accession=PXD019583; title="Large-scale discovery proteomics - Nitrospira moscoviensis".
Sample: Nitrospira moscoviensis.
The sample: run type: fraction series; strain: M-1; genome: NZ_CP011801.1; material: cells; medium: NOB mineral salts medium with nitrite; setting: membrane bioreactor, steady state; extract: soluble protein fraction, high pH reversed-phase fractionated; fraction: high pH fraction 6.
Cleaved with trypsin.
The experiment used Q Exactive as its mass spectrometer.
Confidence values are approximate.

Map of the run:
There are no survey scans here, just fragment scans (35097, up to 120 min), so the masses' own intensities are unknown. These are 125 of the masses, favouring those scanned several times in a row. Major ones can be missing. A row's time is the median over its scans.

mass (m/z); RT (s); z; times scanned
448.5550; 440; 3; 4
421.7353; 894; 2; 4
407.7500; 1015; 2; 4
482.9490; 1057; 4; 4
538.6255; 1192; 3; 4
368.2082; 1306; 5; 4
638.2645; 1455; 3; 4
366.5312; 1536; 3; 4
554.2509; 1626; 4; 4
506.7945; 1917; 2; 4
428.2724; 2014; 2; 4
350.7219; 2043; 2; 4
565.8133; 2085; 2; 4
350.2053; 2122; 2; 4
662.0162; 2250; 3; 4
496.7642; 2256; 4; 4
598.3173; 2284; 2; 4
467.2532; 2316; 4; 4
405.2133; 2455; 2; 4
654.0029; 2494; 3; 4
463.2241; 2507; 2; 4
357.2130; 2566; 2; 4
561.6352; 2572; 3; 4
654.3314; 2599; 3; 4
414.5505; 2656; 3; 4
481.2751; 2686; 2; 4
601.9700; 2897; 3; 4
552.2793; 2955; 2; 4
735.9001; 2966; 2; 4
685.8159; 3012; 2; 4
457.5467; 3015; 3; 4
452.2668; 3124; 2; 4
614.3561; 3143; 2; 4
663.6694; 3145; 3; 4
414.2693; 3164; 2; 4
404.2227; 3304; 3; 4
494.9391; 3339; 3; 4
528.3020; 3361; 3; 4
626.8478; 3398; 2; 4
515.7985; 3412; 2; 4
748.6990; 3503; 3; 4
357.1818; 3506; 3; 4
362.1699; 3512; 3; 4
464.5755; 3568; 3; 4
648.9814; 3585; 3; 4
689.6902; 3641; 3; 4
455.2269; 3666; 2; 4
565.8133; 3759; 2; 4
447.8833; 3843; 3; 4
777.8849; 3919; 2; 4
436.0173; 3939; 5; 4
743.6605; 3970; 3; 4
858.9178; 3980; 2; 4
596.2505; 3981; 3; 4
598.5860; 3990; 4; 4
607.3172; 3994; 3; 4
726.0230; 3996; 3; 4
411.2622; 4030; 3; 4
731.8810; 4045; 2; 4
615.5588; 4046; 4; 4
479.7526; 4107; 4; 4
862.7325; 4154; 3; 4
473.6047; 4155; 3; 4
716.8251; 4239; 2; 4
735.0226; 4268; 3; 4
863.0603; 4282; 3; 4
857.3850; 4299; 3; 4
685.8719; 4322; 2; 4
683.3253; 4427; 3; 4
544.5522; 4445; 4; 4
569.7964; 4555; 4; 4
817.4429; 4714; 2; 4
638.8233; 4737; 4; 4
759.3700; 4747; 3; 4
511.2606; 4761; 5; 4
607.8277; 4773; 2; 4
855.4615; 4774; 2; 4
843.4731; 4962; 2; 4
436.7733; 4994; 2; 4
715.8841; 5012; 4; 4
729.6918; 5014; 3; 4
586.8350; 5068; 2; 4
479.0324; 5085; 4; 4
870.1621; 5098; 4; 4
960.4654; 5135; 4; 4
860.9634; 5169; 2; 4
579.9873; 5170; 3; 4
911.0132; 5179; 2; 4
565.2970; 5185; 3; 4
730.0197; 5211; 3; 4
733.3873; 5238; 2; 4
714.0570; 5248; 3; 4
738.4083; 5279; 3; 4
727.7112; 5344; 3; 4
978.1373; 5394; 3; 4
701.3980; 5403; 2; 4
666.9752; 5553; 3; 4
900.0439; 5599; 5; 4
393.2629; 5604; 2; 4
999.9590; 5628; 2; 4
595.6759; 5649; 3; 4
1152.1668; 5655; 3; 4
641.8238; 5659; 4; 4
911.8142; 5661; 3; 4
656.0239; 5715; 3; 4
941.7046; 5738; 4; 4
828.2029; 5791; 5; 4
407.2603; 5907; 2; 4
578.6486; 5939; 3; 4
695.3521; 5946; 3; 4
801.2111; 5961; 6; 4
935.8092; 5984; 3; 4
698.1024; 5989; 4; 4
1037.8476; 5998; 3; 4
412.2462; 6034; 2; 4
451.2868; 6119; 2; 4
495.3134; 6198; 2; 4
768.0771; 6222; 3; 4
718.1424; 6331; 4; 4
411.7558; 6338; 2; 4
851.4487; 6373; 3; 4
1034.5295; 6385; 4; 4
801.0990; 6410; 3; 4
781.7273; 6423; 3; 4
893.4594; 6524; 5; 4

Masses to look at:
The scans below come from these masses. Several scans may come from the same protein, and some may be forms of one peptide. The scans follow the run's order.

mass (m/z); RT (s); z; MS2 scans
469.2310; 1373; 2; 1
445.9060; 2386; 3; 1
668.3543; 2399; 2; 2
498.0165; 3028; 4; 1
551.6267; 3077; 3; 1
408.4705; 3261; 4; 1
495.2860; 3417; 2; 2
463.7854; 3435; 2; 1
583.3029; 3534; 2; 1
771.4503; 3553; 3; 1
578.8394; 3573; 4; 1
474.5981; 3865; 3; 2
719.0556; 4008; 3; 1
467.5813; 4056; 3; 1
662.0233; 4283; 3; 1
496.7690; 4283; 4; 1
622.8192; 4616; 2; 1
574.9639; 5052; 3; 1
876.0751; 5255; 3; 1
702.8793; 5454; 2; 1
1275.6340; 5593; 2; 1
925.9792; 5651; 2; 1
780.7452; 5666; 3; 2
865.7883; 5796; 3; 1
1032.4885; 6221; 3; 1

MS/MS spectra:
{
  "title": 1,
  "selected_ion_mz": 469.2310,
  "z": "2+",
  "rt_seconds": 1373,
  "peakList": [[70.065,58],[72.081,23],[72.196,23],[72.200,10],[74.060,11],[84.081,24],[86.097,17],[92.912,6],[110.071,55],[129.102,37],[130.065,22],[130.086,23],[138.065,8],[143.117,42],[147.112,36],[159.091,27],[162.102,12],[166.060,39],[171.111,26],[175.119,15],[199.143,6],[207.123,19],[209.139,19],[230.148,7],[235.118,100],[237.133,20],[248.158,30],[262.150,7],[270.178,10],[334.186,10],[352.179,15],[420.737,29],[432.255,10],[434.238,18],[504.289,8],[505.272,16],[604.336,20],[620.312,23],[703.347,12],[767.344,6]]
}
Likeliest peptide: AVM[Oxidation]GMGISR
Confidence: 95%
Source protein: Cell division protein FtsZ (ftsZ, A0A0K2G883)
Peak assignments:
175.119 → y_1
262.150 → y_2
432.255 → y_4
620.312 → y_6
767.344 → y_7
171.111 → b_2
703.347 → y_7-CH4SO
143.117 → a_2
72.081 → imm V
86.097 → imm L/I

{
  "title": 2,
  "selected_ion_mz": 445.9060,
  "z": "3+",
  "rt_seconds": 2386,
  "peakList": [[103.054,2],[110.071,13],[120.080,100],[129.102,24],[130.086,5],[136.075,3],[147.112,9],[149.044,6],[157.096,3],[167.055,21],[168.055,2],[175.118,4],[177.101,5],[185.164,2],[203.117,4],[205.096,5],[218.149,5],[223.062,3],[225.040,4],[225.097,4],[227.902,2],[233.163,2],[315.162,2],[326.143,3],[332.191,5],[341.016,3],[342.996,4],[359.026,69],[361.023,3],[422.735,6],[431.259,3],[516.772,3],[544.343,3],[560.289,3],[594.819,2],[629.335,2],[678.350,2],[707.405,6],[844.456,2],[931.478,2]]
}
Likeliest peptide: FGVTSHYLVNAK
Confidence: 99%
Source protein: Glutamate synthase [NADPH] large chain (gltB, A0A0K2GHL8)
Peak assignments:
147.112 → y_1
218.149 → y_2
332.191 → y_3
431.259 → y_4
544.343 → y_5
707.405 → y_6
844.456 → y_7
422.735 → y_7^2+
516.772 → y_9^2+
594.819 → y_11^2+
205.096 → b_2
129.102 → y_1-H2O
130.086 → y_1-NH3
315.162 → y_3-NH3
177.101 → a_2
157.096 → GV internal
225.097 → SH internal
326.143 → TSH internal
110.071 → imm H
120.080 → imm F
136.075 → imm Y

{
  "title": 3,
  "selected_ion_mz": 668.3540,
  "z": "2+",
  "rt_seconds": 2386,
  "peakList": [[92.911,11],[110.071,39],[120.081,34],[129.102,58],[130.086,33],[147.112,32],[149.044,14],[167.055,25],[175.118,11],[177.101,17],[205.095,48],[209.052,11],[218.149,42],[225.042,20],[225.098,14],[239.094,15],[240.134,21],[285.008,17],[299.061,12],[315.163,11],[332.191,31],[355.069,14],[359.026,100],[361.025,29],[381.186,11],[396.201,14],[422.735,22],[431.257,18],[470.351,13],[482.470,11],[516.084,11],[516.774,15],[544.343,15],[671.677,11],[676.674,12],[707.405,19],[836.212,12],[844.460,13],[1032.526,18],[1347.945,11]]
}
Same neutral mass as scan 2, in a different charge state and at about the same time. The peaks in common include that scan's y_2, y_3, y_4, y_5, y_6, y_7, y_7^2+ and y_9^2+.
Likeliest peptide: FGVTSHYLVNAK
Confidence: 99%
Source protein: Glutamate synthase [NADPH] large chain (gltB, A0A0K2GHL8)
Peak assignments:
147.112 → y_1
218.149 → y_2
332.191 → y_3
431.257 → y_4
544.343 → y_5
707.405 → y_6
844.460 → y_7
422.735 → y_7^2+
516.774 → y_9^2+
205.095 → b_2
129.102 → y_1-H2O
130.086 → y_1-NH3
315.163 → y_3-NH3
177.101 → a_2
225.098 → SH internal
110.071 → imm H
120.081 → imm F

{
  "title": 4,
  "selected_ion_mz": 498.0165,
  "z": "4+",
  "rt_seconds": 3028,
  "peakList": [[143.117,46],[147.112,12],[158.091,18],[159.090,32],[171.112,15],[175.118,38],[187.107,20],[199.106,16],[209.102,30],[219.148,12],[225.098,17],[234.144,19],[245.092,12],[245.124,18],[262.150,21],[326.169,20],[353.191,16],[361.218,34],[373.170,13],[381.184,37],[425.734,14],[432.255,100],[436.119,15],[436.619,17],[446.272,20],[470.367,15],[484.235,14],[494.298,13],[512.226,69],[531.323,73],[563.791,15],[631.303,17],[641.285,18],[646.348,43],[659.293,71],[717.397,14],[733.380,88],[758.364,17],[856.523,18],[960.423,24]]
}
Likeliest peptide: no confident match
Several fragments fit a peptide of similar m/z: HSGVMFVSDVAVSR (3+, m/z 497.58): y_1 175.118, b_2 225.098, y_2 262.150, y_3 361.218, y_4 432.255, b_5 512.226, y_5 531.323, y_6 646.348, b_6 659.293, y_7 733.380, b_7 758.364, b_9 960.423

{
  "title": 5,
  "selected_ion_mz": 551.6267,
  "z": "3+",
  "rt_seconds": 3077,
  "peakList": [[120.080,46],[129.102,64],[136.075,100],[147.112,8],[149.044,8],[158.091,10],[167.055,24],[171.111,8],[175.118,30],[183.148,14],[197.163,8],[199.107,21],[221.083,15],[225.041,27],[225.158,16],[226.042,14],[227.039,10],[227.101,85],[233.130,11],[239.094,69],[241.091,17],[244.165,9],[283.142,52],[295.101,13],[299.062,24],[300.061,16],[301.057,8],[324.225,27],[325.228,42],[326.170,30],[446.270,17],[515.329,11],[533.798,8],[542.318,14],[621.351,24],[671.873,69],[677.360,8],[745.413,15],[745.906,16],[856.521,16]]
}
Likeliest peptide: YFTGTPSRVEGIGIR
Confidence: 90%
Source protein: Glutamate synthase [NADPH] large chain (gltB, A0A0K2GHL8)
Peak assignments:
175.118 → y_1
515.329 → y_5
542.318 → y_10^2+
621.351 → y_12^2+
671.873 → y_13^2+
745.413 → y_14^2+
158.091 → y_1-NH3
533.798 → y_10-NH3^2+
283.142 → a_2
120.080 → imm F
136.075 → imm Y

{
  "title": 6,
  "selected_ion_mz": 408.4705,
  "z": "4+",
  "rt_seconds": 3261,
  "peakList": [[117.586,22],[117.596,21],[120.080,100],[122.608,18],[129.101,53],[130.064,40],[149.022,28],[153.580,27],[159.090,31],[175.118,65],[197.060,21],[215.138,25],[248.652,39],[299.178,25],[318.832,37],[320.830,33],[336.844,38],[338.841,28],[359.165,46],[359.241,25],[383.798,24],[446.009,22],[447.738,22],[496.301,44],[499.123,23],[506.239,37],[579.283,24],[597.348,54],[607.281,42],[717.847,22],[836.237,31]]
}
Likeliest peptide: SRDFTLNSLTHAIR
Confidence: 99%
Source protein: Malto-oligosyltrehalose synthase (NITMOv2_3876, A0A0K2GH20)
Peak assignments:
175.118 → y_1
359.241 → y_3
496.301 → y_4
248.652 → y_4^2+
597.348 → y_5
299.178 → y_5^2+
359.165 → b_3
506.239 → b_4
607.281 → b_5
447.738 → y_8-NH3^2+
215.138 → TL internal
120.080 → imm F

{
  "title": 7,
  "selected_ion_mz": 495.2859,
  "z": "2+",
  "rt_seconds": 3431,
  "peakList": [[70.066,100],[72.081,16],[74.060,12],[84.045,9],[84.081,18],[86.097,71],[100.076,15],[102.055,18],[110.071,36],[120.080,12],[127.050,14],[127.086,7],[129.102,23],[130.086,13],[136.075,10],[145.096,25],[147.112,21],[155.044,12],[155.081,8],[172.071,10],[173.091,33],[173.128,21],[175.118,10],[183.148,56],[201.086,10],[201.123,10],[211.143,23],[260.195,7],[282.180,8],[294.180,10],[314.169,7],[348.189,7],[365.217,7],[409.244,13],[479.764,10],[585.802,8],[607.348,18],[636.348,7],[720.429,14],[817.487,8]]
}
Likeliest peptide: ATPLLEAFK
Confidence: 99%
Source protein: Cell division protein FtsZ (ftsZ, A0A0K2G883)
Peak assignments:
147.112 → y_1
294.180 → y_2
365.217 → y_3
607.348 → y_5
720.429 → y_6
817.487 → y_7
409.244 → y_7^2+
173.091 → b_2
129.102 → y_1-H2O
130.086 → y_1-NH3
348.189 → y_3-NH3
155.081 → b_2-H2O
145.096 → a_2
183.148 → PL-CO internal
201.086 → EA internal
211.143 → PL internal
314.169 → LEA internal
70.066 → imm P
74.060 → imm T
84.045 → imm E-H2O
84.081 → imm K-NH3
86.097 → imm L/I
102.055 → imm E
120.080 → imm F

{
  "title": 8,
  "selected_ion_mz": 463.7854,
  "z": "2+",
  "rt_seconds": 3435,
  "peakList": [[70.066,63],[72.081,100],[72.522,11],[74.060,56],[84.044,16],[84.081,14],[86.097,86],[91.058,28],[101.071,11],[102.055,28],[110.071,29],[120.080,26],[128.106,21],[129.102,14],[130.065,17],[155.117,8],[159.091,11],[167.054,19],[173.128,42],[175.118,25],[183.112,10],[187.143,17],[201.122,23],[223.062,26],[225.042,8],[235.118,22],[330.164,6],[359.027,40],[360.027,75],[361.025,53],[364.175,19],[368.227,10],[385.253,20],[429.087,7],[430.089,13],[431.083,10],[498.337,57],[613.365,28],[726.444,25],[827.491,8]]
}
Likeliest peptide: VTLDLPIR
Confidence: 99%
Source protein: Glutamate synthase [NADPH] large chain (gltB, A0A0K2GHL8)
Peak assignments:
175.118 → y_1
385.253 → y_3
498.337 → y_4
613.365 → y_5
726.444 → y_6
827.491 → y_7
201.122 → b_2
368.227 → y_3-NH3
183.112 → b_2-H2O
173.128 → a_2
330.164 → TLD internal
70.066 → imm P
72.081 → imm V
74.060 → imm T
86.097 → imm L/I

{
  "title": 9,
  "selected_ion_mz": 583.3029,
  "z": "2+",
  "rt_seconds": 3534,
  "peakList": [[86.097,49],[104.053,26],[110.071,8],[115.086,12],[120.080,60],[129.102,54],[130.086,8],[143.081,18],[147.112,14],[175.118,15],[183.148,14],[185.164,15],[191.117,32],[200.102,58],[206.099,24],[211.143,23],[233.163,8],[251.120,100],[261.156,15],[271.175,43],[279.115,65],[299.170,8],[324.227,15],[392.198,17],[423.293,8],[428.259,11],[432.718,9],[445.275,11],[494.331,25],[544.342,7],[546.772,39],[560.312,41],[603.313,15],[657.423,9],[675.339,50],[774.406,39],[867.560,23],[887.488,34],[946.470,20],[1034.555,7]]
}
Likeliest peptide: MFLVDTVQGR
Confidence: 99%
Source protein: Glutamate synthase [NADPH] large chain (gltB, A0A0K2GHL8)
Peak assignments:
175.118 → y_1
560.312 → y_5
675.339 → y_6
774.406 → y_7
887.488 → y_8
1034.555 → y_9
279.115 → b_2
392.198 → b_3
251.120 → a_2
86.097 → imm L/I
104.053 → imm M
120.080 → imm F
Likely interfering peptide: AAGVPLIVAINK (2+, m/z 583.37): b_2 143.081, y_1 147.112, b_3 200.102, y_2 261.156, b_4 299.170, y_4 445.275, y_5 544.342, y_6 657.423, y_8 867.560

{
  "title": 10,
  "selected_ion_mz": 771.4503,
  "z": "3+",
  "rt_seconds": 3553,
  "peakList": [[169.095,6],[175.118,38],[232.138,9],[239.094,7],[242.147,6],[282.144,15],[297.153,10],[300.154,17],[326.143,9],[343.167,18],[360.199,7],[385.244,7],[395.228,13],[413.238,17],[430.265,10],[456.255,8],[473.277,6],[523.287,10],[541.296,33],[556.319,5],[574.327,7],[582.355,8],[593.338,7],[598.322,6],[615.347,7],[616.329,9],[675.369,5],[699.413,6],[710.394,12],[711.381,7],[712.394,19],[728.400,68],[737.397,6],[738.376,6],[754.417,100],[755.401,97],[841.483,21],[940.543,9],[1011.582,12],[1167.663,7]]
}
Likeliest peptide: APKPAQPVLATAGVAVAAADRPLK
Confidence: 90%
Source protein: Cell division protein FtsZ (ftsZ, A0A0K2G883)
Peak assignments:
699.413 → y_6
841.483 → y_8
940.543 → y_9
1011.582 → y_10
1167.663 → y_12
169.095 → b_2
593.338 → b_6
395.228 → b_8^2+

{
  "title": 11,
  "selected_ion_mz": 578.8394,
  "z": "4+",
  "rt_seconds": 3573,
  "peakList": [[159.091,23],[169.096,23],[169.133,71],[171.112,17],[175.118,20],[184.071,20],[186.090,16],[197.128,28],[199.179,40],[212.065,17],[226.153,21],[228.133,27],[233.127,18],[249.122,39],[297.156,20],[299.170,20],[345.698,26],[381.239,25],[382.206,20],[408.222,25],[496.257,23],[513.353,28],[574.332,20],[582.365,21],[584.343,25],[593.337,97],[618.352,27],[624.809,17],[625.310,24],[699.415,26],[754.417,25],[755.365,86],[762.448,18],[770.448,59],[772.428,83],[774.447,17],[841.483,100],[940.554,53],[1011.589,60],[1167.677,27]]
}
The same neutral mass as scan 10, in a different charge state and at about the same time. Recurring here: scan 10's b_2, b_6, y_6, y_8, y_9, y_10 and y_12.
Likeliest peptide: APKPAQPVLATAGVAVAAADRPLK
Confidence: 90%
Source protein: Cell division protein FtsZ (ftsZ, A0A0K2G883)
Peak assignments:
513.353 → y_4
699.415 → y_6
770.448 → y_7
841.483 → y_8
940.554 → y_9
1011.589 → y_10
1167.677 → y_12
584.343 → y_12^2+
762.448 → y_16^2+
169.096 → b_2
593.337 → b_6
345.698 → b_7^2+
772.428 → b_8-NH3
574.332 → prec-H2O^4+
169.133 → PV-CO internal
171.112 → VA internal
197.128 → PV internal
226.153 → PK internal
228.133 → AGV internal
297.156 → PAQ internal
299.170 → AGVA internal

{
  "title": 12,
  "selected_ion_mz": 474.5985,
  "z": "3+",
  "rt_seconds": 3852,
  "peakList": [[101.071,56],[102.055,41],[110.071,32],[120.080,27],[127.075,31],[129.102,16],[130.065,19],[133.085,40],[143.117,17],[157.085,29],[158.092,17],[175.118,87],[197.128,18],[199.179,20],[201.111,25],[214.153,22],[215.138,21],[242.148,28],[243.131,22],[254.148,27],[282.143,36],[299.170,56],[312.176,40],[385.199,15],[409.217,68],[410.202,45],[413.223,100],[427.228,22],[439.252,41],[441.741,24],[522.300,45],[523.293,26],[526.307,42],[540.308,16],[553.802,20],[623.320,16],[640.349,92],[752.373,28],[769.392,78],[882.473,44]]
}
Likeliest peptide: QGLQILENLTHR
Confidence: 99%
Source protein: Glutamate synthase [NADPH] large chain (gltB, A0A0K2GHL8)
Peak assignments:
175.118 → y_1
312.176 → y_2
413.223 → y_3
526.307 → y_4
640.349 → y_5
769.392 → y_6
385.199 → y_6^2+
882.473 → y_7
441.741 → y_7^2+
299.170 → b_3
427.228 → b_4
540.308 → b_5
623.320 → y_5-NH3
553.802 → y_9-NH3^2+
282.143 → b_3-NH3
409.217 → b_4-H2O
410.202 → b_4-NH3
522.300 → b_5-H2O
101.071 → a_1
158.092 → a_2
197.128 → LT-H2O internal
214.153 → LQ-CO internal
215.138 → LT internal
242.148 → LQ internal
243.131 → LE internal
102.055 → imm E
110.071 → imm H

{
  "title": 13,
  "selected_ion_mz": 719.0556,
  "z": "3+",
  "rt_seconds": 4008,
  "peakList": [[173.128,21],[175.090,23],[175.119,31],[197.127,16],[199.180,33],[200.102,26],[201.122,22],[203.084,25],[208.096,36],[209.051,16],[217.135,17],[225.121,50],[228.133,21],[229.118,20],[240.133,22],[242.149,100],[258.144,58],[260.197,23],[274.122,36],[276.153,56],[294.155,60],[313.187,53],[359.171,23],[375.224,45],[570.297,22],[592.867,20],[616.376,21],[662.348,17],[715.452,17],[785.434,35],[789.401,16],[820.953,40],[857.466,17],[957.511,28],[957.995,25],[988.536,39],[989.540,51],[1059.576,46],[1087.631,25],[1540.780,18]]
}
Likeliest peptide: LQAMAAGEAEPRPLFVVVEK
Confidence: 90%
Source protein: Malto-oligosyltrehalose synthase (NITMOv2_3876, A0A0K2GH20)
Peak assignments:
276.153 → y_2
375.224 → y_3
785.434 → y_14^2+
820.953 → y_15^2+
957.511 → y_18^2+
242.149 → b_2
313.187 → b_3
258.144 → y_2-H2O
225.121 → b_2-NH3
200.102 → AAG internal
274.122 → AMA internal

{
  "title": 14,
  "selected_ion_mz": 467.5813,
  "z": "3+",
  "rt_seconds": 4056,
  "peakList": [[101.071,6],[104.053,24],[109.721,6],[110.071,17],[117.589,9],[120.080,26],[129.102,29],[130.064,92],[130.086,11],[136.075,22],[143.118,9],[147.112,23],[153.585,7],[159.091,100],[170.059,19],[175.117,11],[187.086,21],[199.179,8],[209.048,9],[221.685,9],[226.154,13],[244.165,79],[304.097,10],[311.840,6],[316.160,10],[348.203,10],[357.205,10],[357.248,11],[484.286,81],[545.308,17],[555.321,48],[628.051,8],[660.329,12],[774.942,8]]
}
Likeliest peptide: RVLDAWDGMLPK
Confidence: 99%
Source protein: Glutamate synthase [NADPH] large chain (gltB, A0A0K2GHL8)
Peak assignments:
147.112 → y_1
244.165 → y_2
357.248 → y_3
545.308 → y_5
660.329 → y_6
484.286 → b_4
555.321 → b_5
129.102 → y_1-H2O
130.086 → y_1-NH3
226.154 → y_2-H2O
120.080 → b_2-NH3^2+
304.097 → DGM internal
104.053 → imm M
159.091 → imm W

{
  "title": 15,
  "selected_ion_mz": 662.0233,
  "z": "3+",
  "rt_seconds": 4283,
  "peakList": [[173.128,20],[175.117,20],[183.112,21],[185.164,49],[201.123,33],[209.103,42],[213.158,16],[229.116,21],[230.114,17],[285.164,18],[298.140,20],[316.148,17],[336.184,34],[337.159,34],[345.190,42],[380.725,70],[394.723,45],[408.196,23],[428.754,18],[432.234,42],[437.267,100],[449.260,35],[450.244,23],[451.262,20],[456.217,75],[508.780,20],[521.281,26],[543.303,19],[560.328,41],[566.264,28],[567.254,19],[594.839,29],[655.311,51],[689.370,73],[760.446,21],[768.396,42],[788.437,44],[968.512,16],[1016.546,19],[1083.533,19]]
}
Likeliest peptide: RQFKEVIDSLLAQHAGTA
Confidence: 99%
Source protein: Thioredoxin (trxA, A0A0K2GBA9)
Peak assignments:
456.217 → y_5
655.311 → y_7
768.396 → y_8
968.512 → y_10
1083.533 → y_11
285.164 → b_2
432.234 → b_3
560.328 → b_4
689.370 → b_5
345.190 → b_5^2+
788.437 → b_6
394.723 → b_6^2+
451.262 → b_7^2+
1016.546 → b_8
508.780 → b_8^2+
230.114 → y_3-H2O
566.264 → y_6-H2O
567.254 → y_6-NH3
543.303 → b_4-NH3
336.184 → b_5-H2O^2+
760.446 → a_6
173.128 → SL-CO internal
183.112 → SL-H2O internal
185.164 → VI-CO internal
201.123 → SL internal
209.103 → HA internal
213.158 → VI internal
229.116 → EV internal
298.140 → IDS-H2O internal
316.148 → IDS internal
337.159 → AQH internal
408.196 → AQHA internal
450.244 → LAQH internal

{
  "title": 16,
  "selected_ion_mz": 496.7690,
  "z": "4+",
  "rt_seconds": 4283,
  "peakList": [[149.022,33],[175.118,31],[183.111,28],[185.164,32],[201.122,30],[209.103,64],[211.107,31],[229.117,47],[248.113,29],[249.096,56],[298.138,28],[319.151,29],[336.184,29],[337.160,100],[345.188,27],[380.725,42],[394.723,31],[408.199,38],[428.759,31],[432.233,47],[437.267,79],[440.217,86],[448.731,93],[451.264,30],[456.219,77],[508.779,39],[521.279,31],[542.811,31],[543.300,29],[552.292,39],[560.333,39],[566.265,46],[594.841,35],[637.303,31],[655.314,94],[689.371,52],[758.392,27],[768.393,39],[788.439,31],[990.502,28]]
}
Same neutral mass as scan 15, in a different charge state and at about the same time. Recurring here: scan 15's b_5^2+, b_6, b_6^2+, b_7^2+, b_8^2+, y_5, y_7 and y_8.
Likeliest peptide: RQFKEVIDSLLAQHAGTA
Confidence: 99%
Source protein: Thioredoxin (trxA, A0A0K2GBA9)
Peak assignments:
456.219 → y_5
655.314 → y_7
768.393 → y_8
432.233 → b_3
560.333 → b_4
689.371 → b_5
345.188 → b_5^2+
788.439 → b_6
394.723 → b_6^2+
451.264 → b_7^2+
508.779 → b_8^2+
552.292 → b_9^2+
566.265 → y_6-H2O
637.303 → y_7-H2O
319.151 → y_7-H2O^2+
543.300 → b_4-NH3
336.184 → b_5-H2O^2+
183.111 → SL-H2O internal
201.122 → SL internal
209.103 → HA internal
211.107 → EV-H2O internal
229.117 → EV internal
337.160 → AQH internal
408.199 → AQHA internal

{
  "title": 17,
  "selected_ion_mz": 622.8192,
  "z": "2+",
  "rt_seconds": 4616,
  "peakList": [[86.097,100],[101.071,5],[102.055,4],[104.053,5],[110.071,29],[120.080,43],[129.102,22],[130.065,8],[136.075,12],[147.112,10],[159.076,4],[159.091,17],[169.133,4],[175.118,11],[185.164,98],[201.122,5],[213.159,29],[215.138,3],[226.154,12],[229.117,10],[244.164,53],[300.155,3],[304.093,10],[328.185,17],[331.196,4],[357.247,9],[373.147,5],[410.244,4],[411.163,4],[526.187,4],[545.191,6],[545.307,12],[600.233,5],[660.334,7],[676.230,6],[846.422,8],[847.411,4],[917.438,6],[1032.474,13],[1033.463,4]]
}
Compared with scan 14, the neutral mass is about 156.10 Da lighter. Shared peaks include that scan's y_1, y_2, y_3, y_5 and y_6. Shifted by that mass: that scan's b_4 to 328.185 (b_3 here).
Likeliest peptide: VLDAWDGMLPK
Confidence: 99%
Source protein: Glutamate synthase [NADPH] large chain (gltB, A0A0K2GHL8)
Peak assignments:
147.112 → y_1
244.164 → y_2
357.247 → y_3
545.307 → y_5
660.334 → y_6
1032.474 → y_9
213.159 → b_2
328.185 → b_3
129.102 → y_1-H2O
226.154 → y_2-H2O
185.164 → a_2
201.122 → LD-CO internal
229.117 → LD internal
300.155 → LDA internal
304.093 → DGM internal
373.147 → DAW internal
86.097 → imm L/I
104.053 → imm M
159.091 → imm W

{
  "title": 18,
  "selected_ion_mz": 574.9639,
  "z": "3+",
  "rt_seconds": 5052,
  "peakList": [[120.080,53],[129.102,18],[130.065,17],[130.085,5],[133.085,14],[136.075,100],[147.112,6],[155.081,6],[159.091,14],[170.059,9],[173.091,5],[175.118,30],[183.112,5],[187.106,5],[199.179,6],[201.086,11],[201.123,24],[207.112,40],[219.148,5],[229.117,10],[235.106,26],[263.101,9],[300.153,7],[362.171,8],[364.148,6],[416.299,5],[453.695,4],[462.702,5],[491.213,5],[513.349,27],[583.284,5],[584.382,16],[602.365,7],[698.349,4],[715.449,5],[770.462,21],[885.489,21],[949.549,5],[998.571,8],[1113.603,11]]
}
Likeliest peptide: YAEVFDIDWAPLKR
Confidence: 99%
Source protein: Malto-oligosyltrehalose synthase (NITMOv2_3876, A0A0K2GH20)
Peak assignments:
175.118 → y_1
416.299 → y_3
513.349 → y_4
584.382 → y_5
770.462 → y_6
885.489 → y_7
998.571 → y_8
1113.603 → y_9
235.106 → b_2
364.148 → b_3
207.112 → a_2
173.091 → AE-CO internal
201.086 → AE internal
201.123 → EV-CO internal
229.117 → EV internal
263.101 → FD internal
300.153 → AEV internal
362.171 → VFD internal
491.213 → EVFD internal
120.080 → imm F
136.075 → imm Y
159.091 → imm W

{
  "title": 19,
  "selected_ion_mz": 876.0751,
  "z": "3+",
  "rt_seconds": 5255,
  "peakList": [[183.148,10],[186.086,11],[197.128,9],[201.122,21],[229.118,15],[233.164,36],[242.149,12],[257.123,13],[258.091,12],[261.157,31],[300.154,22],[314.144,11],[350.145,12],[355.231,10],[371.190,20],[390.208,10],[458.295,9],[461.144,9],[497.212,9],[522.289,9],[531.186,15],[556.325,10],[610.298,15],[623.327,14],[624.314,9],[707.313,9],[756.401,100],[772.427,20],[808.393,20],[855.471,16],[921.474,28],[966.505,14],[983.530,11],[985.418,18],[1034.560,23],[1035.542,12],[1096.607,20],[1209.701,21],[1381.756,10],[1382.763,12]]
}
Likeliest peptide: GAQGC[Carbamidomethyl]DPC[Carbamidomethyl]TGDGAGILLQVPHDFLK
Confidence: 90%
Source protein: Glutamate synthase [NADPH] large chain (gltB, A0A0K2GHL8)
Peak assignments:
522.289 → y_4
756.401 → y_6
855.471 → y_7
983.530 → y_8
1096.607 → y_9
1209.701 → y_10
257.123 → b_3
314.144 → b_4
966.505 → y_8-NH3
186.086 → GAG internal
242.149 → AGI internal
350.145 → PHD internal
355.231 → LLQ internal
461.144 → QGC[Carbamidomethyl]D internal
497.212 → PHDF internal
531.186 → PC[Carbamidomethyl]TGD internal
610.298 → PHDFL internal

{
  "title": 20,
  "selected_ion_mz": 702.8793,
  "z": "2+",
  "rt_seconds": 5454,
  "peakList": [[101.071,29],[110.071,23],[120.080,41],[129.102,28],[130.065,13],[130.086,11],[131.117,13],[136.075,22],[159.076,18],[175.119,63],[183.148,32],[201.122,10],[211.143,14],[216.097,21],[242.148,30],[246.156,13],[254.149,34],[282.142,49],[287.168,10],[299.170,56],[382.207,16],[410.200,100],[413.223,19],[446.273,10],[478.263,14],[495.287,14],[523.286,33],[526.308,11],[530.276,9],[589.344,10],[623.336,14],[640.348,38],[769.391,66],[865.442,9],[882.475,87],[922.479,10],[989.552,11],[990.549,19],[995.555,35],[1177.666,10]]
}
Compared with scan 12, the neutral mass is about 17.03 Da lighter. The peaks in common include that scan's y_1, y_3, y_4, y_5, y_6 and y_7. Shifted by that mass: scan 12's b_3 to 282.142, b_4 to 410.200, b_5 to 523.286.
Likeliest peptide: [Gln->pyro-Glu]-QGLQILENLTHR
Confidence: 99%
Source protein: Glutamate synthase [NADPH] large chain (gltB, A0A0K2GHL8)
Peak assignments:
175.119 → y_1
413.223 → y_3
526.308 → y_4
640.348 → y_5
769.391 → y_6
882.475 → y_7
995.555 → y_8
282.142 → b_3
410.200 → b_4
523.286 → b_5
865.442 → y_7-NH3
254.149 → a_3
382.207 → a_4
495.287 → a_5
242.148 → LQ internal
299.170 → GLQ internal
101.071 → imm Q
110.071 → imm H

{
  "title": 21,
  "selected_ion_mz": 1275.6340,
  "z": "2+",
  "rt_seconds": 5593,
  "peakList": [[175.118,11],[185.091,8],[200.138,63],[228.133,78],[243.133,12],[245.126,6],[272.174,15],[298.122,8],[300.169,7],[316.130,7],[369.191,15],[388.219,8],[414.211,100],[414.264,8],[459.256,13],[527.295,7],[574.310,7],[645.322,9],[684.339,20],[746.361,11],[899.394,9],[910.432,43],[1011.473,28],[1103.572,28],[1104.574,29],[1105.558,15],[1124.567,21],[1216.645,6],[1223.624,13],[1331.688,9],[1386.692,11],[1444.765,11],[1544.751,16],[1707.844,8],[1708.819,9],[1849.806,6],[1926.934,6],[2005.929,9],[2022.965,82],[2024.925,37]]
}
Likeliest peptide: NIWIPSMYGTYVITPEHLSGDR as its M+1 isotope
Confidence: 90%
Source protein: Uncharacterized protein (NITMOv2_0186, A0A0K2G6M7)
Peak assignments:
175.118 → y_1
684.339 → y_6
910.432 → y_8
1011.473 → y_9
1124.567 → y_10
1223.624 → y_11
1386.692 → y_12
1544.751 → y_14
1707.844 → y_15
2022.965 → y_18
228.133 → b_2
414.211 → b_3
527.295 → b_4
2005.929 → y_18-NH3
200.138 → a_2
185.091 → PS internal
272.174 → IW-CO internal
298.122 → PSM-H2O internal
300.169 → IW internal
316.130 → PSM internal

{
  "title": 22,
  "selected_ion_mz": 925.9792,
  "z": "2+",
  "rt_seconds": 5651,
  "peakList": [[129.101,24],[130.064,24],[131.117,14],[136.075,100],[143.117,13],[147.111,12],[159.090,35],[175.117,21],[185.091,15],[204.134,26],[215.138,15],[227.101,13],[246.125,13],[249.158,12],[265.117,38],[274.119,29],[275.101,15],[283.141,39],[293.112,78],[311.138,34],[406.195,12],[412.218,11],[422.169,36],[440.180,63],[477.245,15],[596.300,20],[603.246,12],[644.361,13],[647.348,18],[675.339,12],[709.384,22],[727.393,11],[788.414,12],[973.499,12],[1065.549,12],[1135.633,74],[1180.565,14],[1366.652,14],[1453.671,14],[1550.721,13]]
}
Likeliest peptide: EYFYIPSLSAGTIVYK
Confidence: 90%
Source protein: Glutamate synthase [NADPH] large chain (gltB, A0A0K2GHL8)
Peak assignments:
147.111 → y_1
1135.633 → y_11
293.112 → b_2
440.180 → b_3
603.246 → b_4
129.101 → y_1-H2O
275.101 → b_2-H2O
422.169 → b_3-H2O
265.117 → a_2
185.091 → PS internal
215.138 → TI internal
283.141 → YF-CO internal
311.138 → YF internal
136.075 → imm Y

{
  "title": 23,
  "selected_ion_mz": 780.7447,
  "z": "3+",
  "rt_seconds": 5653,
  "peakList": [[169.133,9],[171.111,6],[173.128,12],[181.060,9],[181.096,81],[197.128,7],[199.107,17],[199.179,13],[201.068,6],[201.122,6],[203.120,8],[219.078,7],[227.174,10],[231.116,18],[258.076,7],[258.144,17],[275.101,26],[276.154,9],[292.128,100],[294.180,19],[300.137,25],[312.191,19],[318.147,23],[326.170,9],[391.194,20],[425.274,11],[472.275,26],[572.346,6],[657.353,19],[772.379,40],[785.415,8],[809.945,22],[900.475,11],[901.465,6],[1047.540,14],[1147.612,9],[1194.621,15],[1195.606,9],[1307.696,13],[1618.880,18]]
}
Likeliest peptide: YQVMSIPTILFFKN[Deamidated]GQPVEK
Confidence: 99%
Source protein: Thioredoxin (trxA, A0A0K2GBA9)
Peak assignments:
276.154 → y_2
472.275 → y_4
657.353 → y_6
772.379 → y_7
900.475 → y_8
1047.540 → y_9
1194.621 → y_10
1307.696 → y_11
1618.880 → y_14
809.945 → y_14^2+
292.128 → b_2
391.194 → b_3
258.144 → y_2-H2O
275.101 → b_2-NH3
169.133 → PV-CO internal
171.111 → PT-CO internal
173.128 → SI-CO internal
181.096 → PT-H2O internal
197.128 → PV internal
199.107 → PT internal
199.179 → IL-CO internal
201.068 → MS-H2O internal
201.122 → SI internal
203.120 → VM-CO internal
219.078 → MS internal
227.174 → IL internal
231.116 → VM internal
294.180 → IPT-H2O internal
300.137 → VMS-H2O internal
312.191 → IPT internal
318.147 → VMS internal
326.170 → PVE internal
425.274 → IPTI internal
572.346 → PTILF internal

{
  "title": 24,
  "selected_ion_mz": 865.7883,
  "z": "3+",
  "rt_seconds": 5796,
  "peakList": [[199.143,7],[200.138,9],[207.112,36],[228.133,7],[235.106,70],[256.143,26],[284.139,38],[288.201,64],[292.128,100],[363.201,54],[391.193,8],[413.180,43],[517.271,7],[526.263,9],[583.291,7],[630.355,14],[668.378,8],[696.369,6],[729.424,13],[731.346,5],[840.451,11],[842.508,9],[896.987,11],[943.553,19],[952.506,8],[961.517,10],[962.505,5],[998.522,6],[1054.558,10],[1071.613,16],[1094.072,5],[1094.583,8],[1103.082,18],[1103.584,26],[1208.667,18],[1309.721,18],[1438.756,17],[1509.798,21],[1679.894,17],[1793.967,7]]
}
Likeliest peptide: YAGVPWELGLAETHQTLVLNDLR
Confidence: 99%
Source protein: Glutamate synthase [NADPH] large chain (gltB, A0A0K2GHL8)
Peak assignments:
288.201 → y_2
517.271 → y_4
630.355 → y_5
729.424 → y_6
842.508 → y_7
943.553 → y_8
1071.613 → y_9
1208.667 → y_10
1309.721 → y_11
1438.756 → y_12
1509.798 → y_13
1679.894 → y_15
840.451 → y_15^2+
896.987 → y_16^2+
961.517 → y_17^2+
1054.558 → y_18^2+
1103.082 → y_19^2+
235.106 → b_2
292.128 → b_3
391.193 → b_4
952.506 → y_17-H2O^2+
1094.072 → y_19-H2O^2+
207.112 → a_2
363.201 → a_4
200.138 → LN-CO internal
228.133 → LN internal
256.143 → PW-CO internal
284.139 → PW internal
413.180 → PWE internal
526.263 → PWEL internal
696.369 → PWELGL internal
1103.584 → y_19^2+ M+1

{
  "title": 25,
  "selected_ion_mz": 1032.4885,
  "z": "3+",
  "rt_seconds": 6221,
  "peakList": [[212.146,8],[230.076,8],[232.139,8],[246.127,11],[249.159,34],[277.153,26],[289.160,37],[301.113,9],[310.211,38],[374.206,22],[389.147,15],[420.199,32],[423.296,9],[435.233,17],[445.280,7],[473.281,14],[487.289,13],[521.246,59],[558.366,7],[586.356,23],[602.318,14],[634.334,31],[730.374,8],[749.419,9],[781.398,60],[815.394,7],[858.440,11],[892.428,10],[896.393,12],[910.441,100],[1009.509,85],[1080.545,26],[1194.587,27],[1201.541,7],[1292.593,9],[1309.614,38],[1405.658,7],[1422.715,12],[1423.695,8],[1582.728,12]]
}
Likeliest peptide: LYP[Oxidation]IVYEQQSDSAC[Carbamidomethyl]LDNAVEFLTMGGR as its M+3 isotope
Confidence: 85%
Not ruled out: something else (15%)
Source protein: Glutamate synthase [NADPH] large chain (gltB, A0A0K2GHL8)
Peak assignments:
232.139 → y_2
289.160 → y_3
420.199 → y_4
521.246 → y_5
634.334 → y_6
781.398 → y_7
910.441 → y_8
1009.509 → y_9
1080.545 → y_10
1194.587 → y_11
1309.614 → y_12
1582.728 → y_14
277.153 → b_2
892.428 → y_8-H2O
1292.593 → y_12-NH3
249.159 → a_2
230.076 → DN internal
301.113 → DNA internal
389.147 → C[Carbamidomethyl]LD internal

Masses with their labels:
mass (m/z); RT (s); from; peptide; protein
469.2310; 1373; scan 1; AVM[Oxidation]GMGISR; ftsZ
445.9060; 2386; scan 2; FGVTSHYLVNAK; gltB
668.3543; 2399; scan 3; FGVTSHYLVNAK; gltB
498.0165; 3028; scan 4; unknown; -
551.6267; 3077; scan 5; YFTGTPSRVEGIGIR; gltB
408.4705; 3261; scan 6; SRDFTLNSLTHAIR; Malto-oligosyltrehalose synthase (A0A0K2GH20)
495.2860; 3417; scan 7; ATPLLEAFK; ftsZ
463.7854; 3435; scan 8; VTLDLPIR; gltB
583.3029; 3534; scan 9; MFLVDTVQGR; gltB
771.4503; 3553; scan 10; APKPAQPVLATAGVAVAAADRPLK; ftsZ
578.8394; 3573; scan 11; APKPAQPVLATAGVAVAAADRPLK; ftsZ
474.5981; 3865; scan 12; QGLQILENLTHR; gltB
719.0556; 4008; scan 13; LQAMAAGEAEPRPLFVVVEK; Malto-oligosyltrehalose synthase (A0A0K2GH20)
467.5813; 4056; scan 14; RVLDAWDGMLPK; gltB
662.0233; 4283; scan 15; RQFKEVIDSLLAQHAGTA; trxA
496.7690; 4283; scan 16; RQFKEVIDSLLAQHAGTA; trxA
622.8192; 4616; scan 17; VLDAWDGMLPK; gltB
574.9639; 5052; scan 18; YAEVFDIDWAPLKR; Malto-oligosyltrehalose synthase (A0A0K2GH20)
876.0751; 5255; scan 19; GAQGC[Carbamidomethyl]DPC[Carbamidomethyl]TGDGAGILLQVPHDFLK; gltB
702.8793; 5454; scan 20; [Gln->pyro-Glu]-QGLQILENLTHR; gltB
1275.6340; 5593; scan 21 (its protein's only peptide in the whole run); NIWIPSMYGTYVITPEHLSGDR as its M+1 isotope; Uncharacterized protein (A0A0K2G6M7) (rests on one peptide)
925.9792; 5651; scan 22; EYFYIPSLSAGTIVYK; gltB
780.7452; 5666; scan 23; YQVMSIPTILFFKN[Deamidated]GQPVEK; trxA
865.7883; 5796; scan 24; YAGVPWELGLAETHQTLVLNDLR; gltB
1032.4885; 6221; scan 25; LYP[Oxidation]IVYEQQSDSAC[Carbamidomethyl]LDNAVEFLTMGGR as its M+3 isotope; gltB

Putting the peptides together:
- Scans 1, 7, 10 and 11: 3 peptides of Cell division protein FtsZ (ftsZ, A0A0K2G883). These scans cover residues 176-184, 224-232 and 336-359 of its 399 residues.
- Scans 2, 3, 5, 8, 9, 12, 14, 17, 19, 20, 22, 24 and 25: 11 peptides of Glutamate synthase [NADPH] large chain (gltB, A0A0K2GHL8). These scans cover residues 42-78, 189-204, 287-313, 414-423, 762-776, 942-953, 1067-1089, 1258-1265 and 1471-1482 of its 1506 residues.
- Scans 6, 13 and 18: 3 peptides of Malto-oligosyltrehalose synthase (NITMOv2_3876, A0A0K2GH20). These scans cover residues 121-134, 357-376 and 466-479 of its 964 residues.
- Scans 15, 16 and 23: 2 peptides of Thioredoxin (trxA, A0A0K2GBA9). These scans cover residues 88-107 and 115-132 of its 132 residues.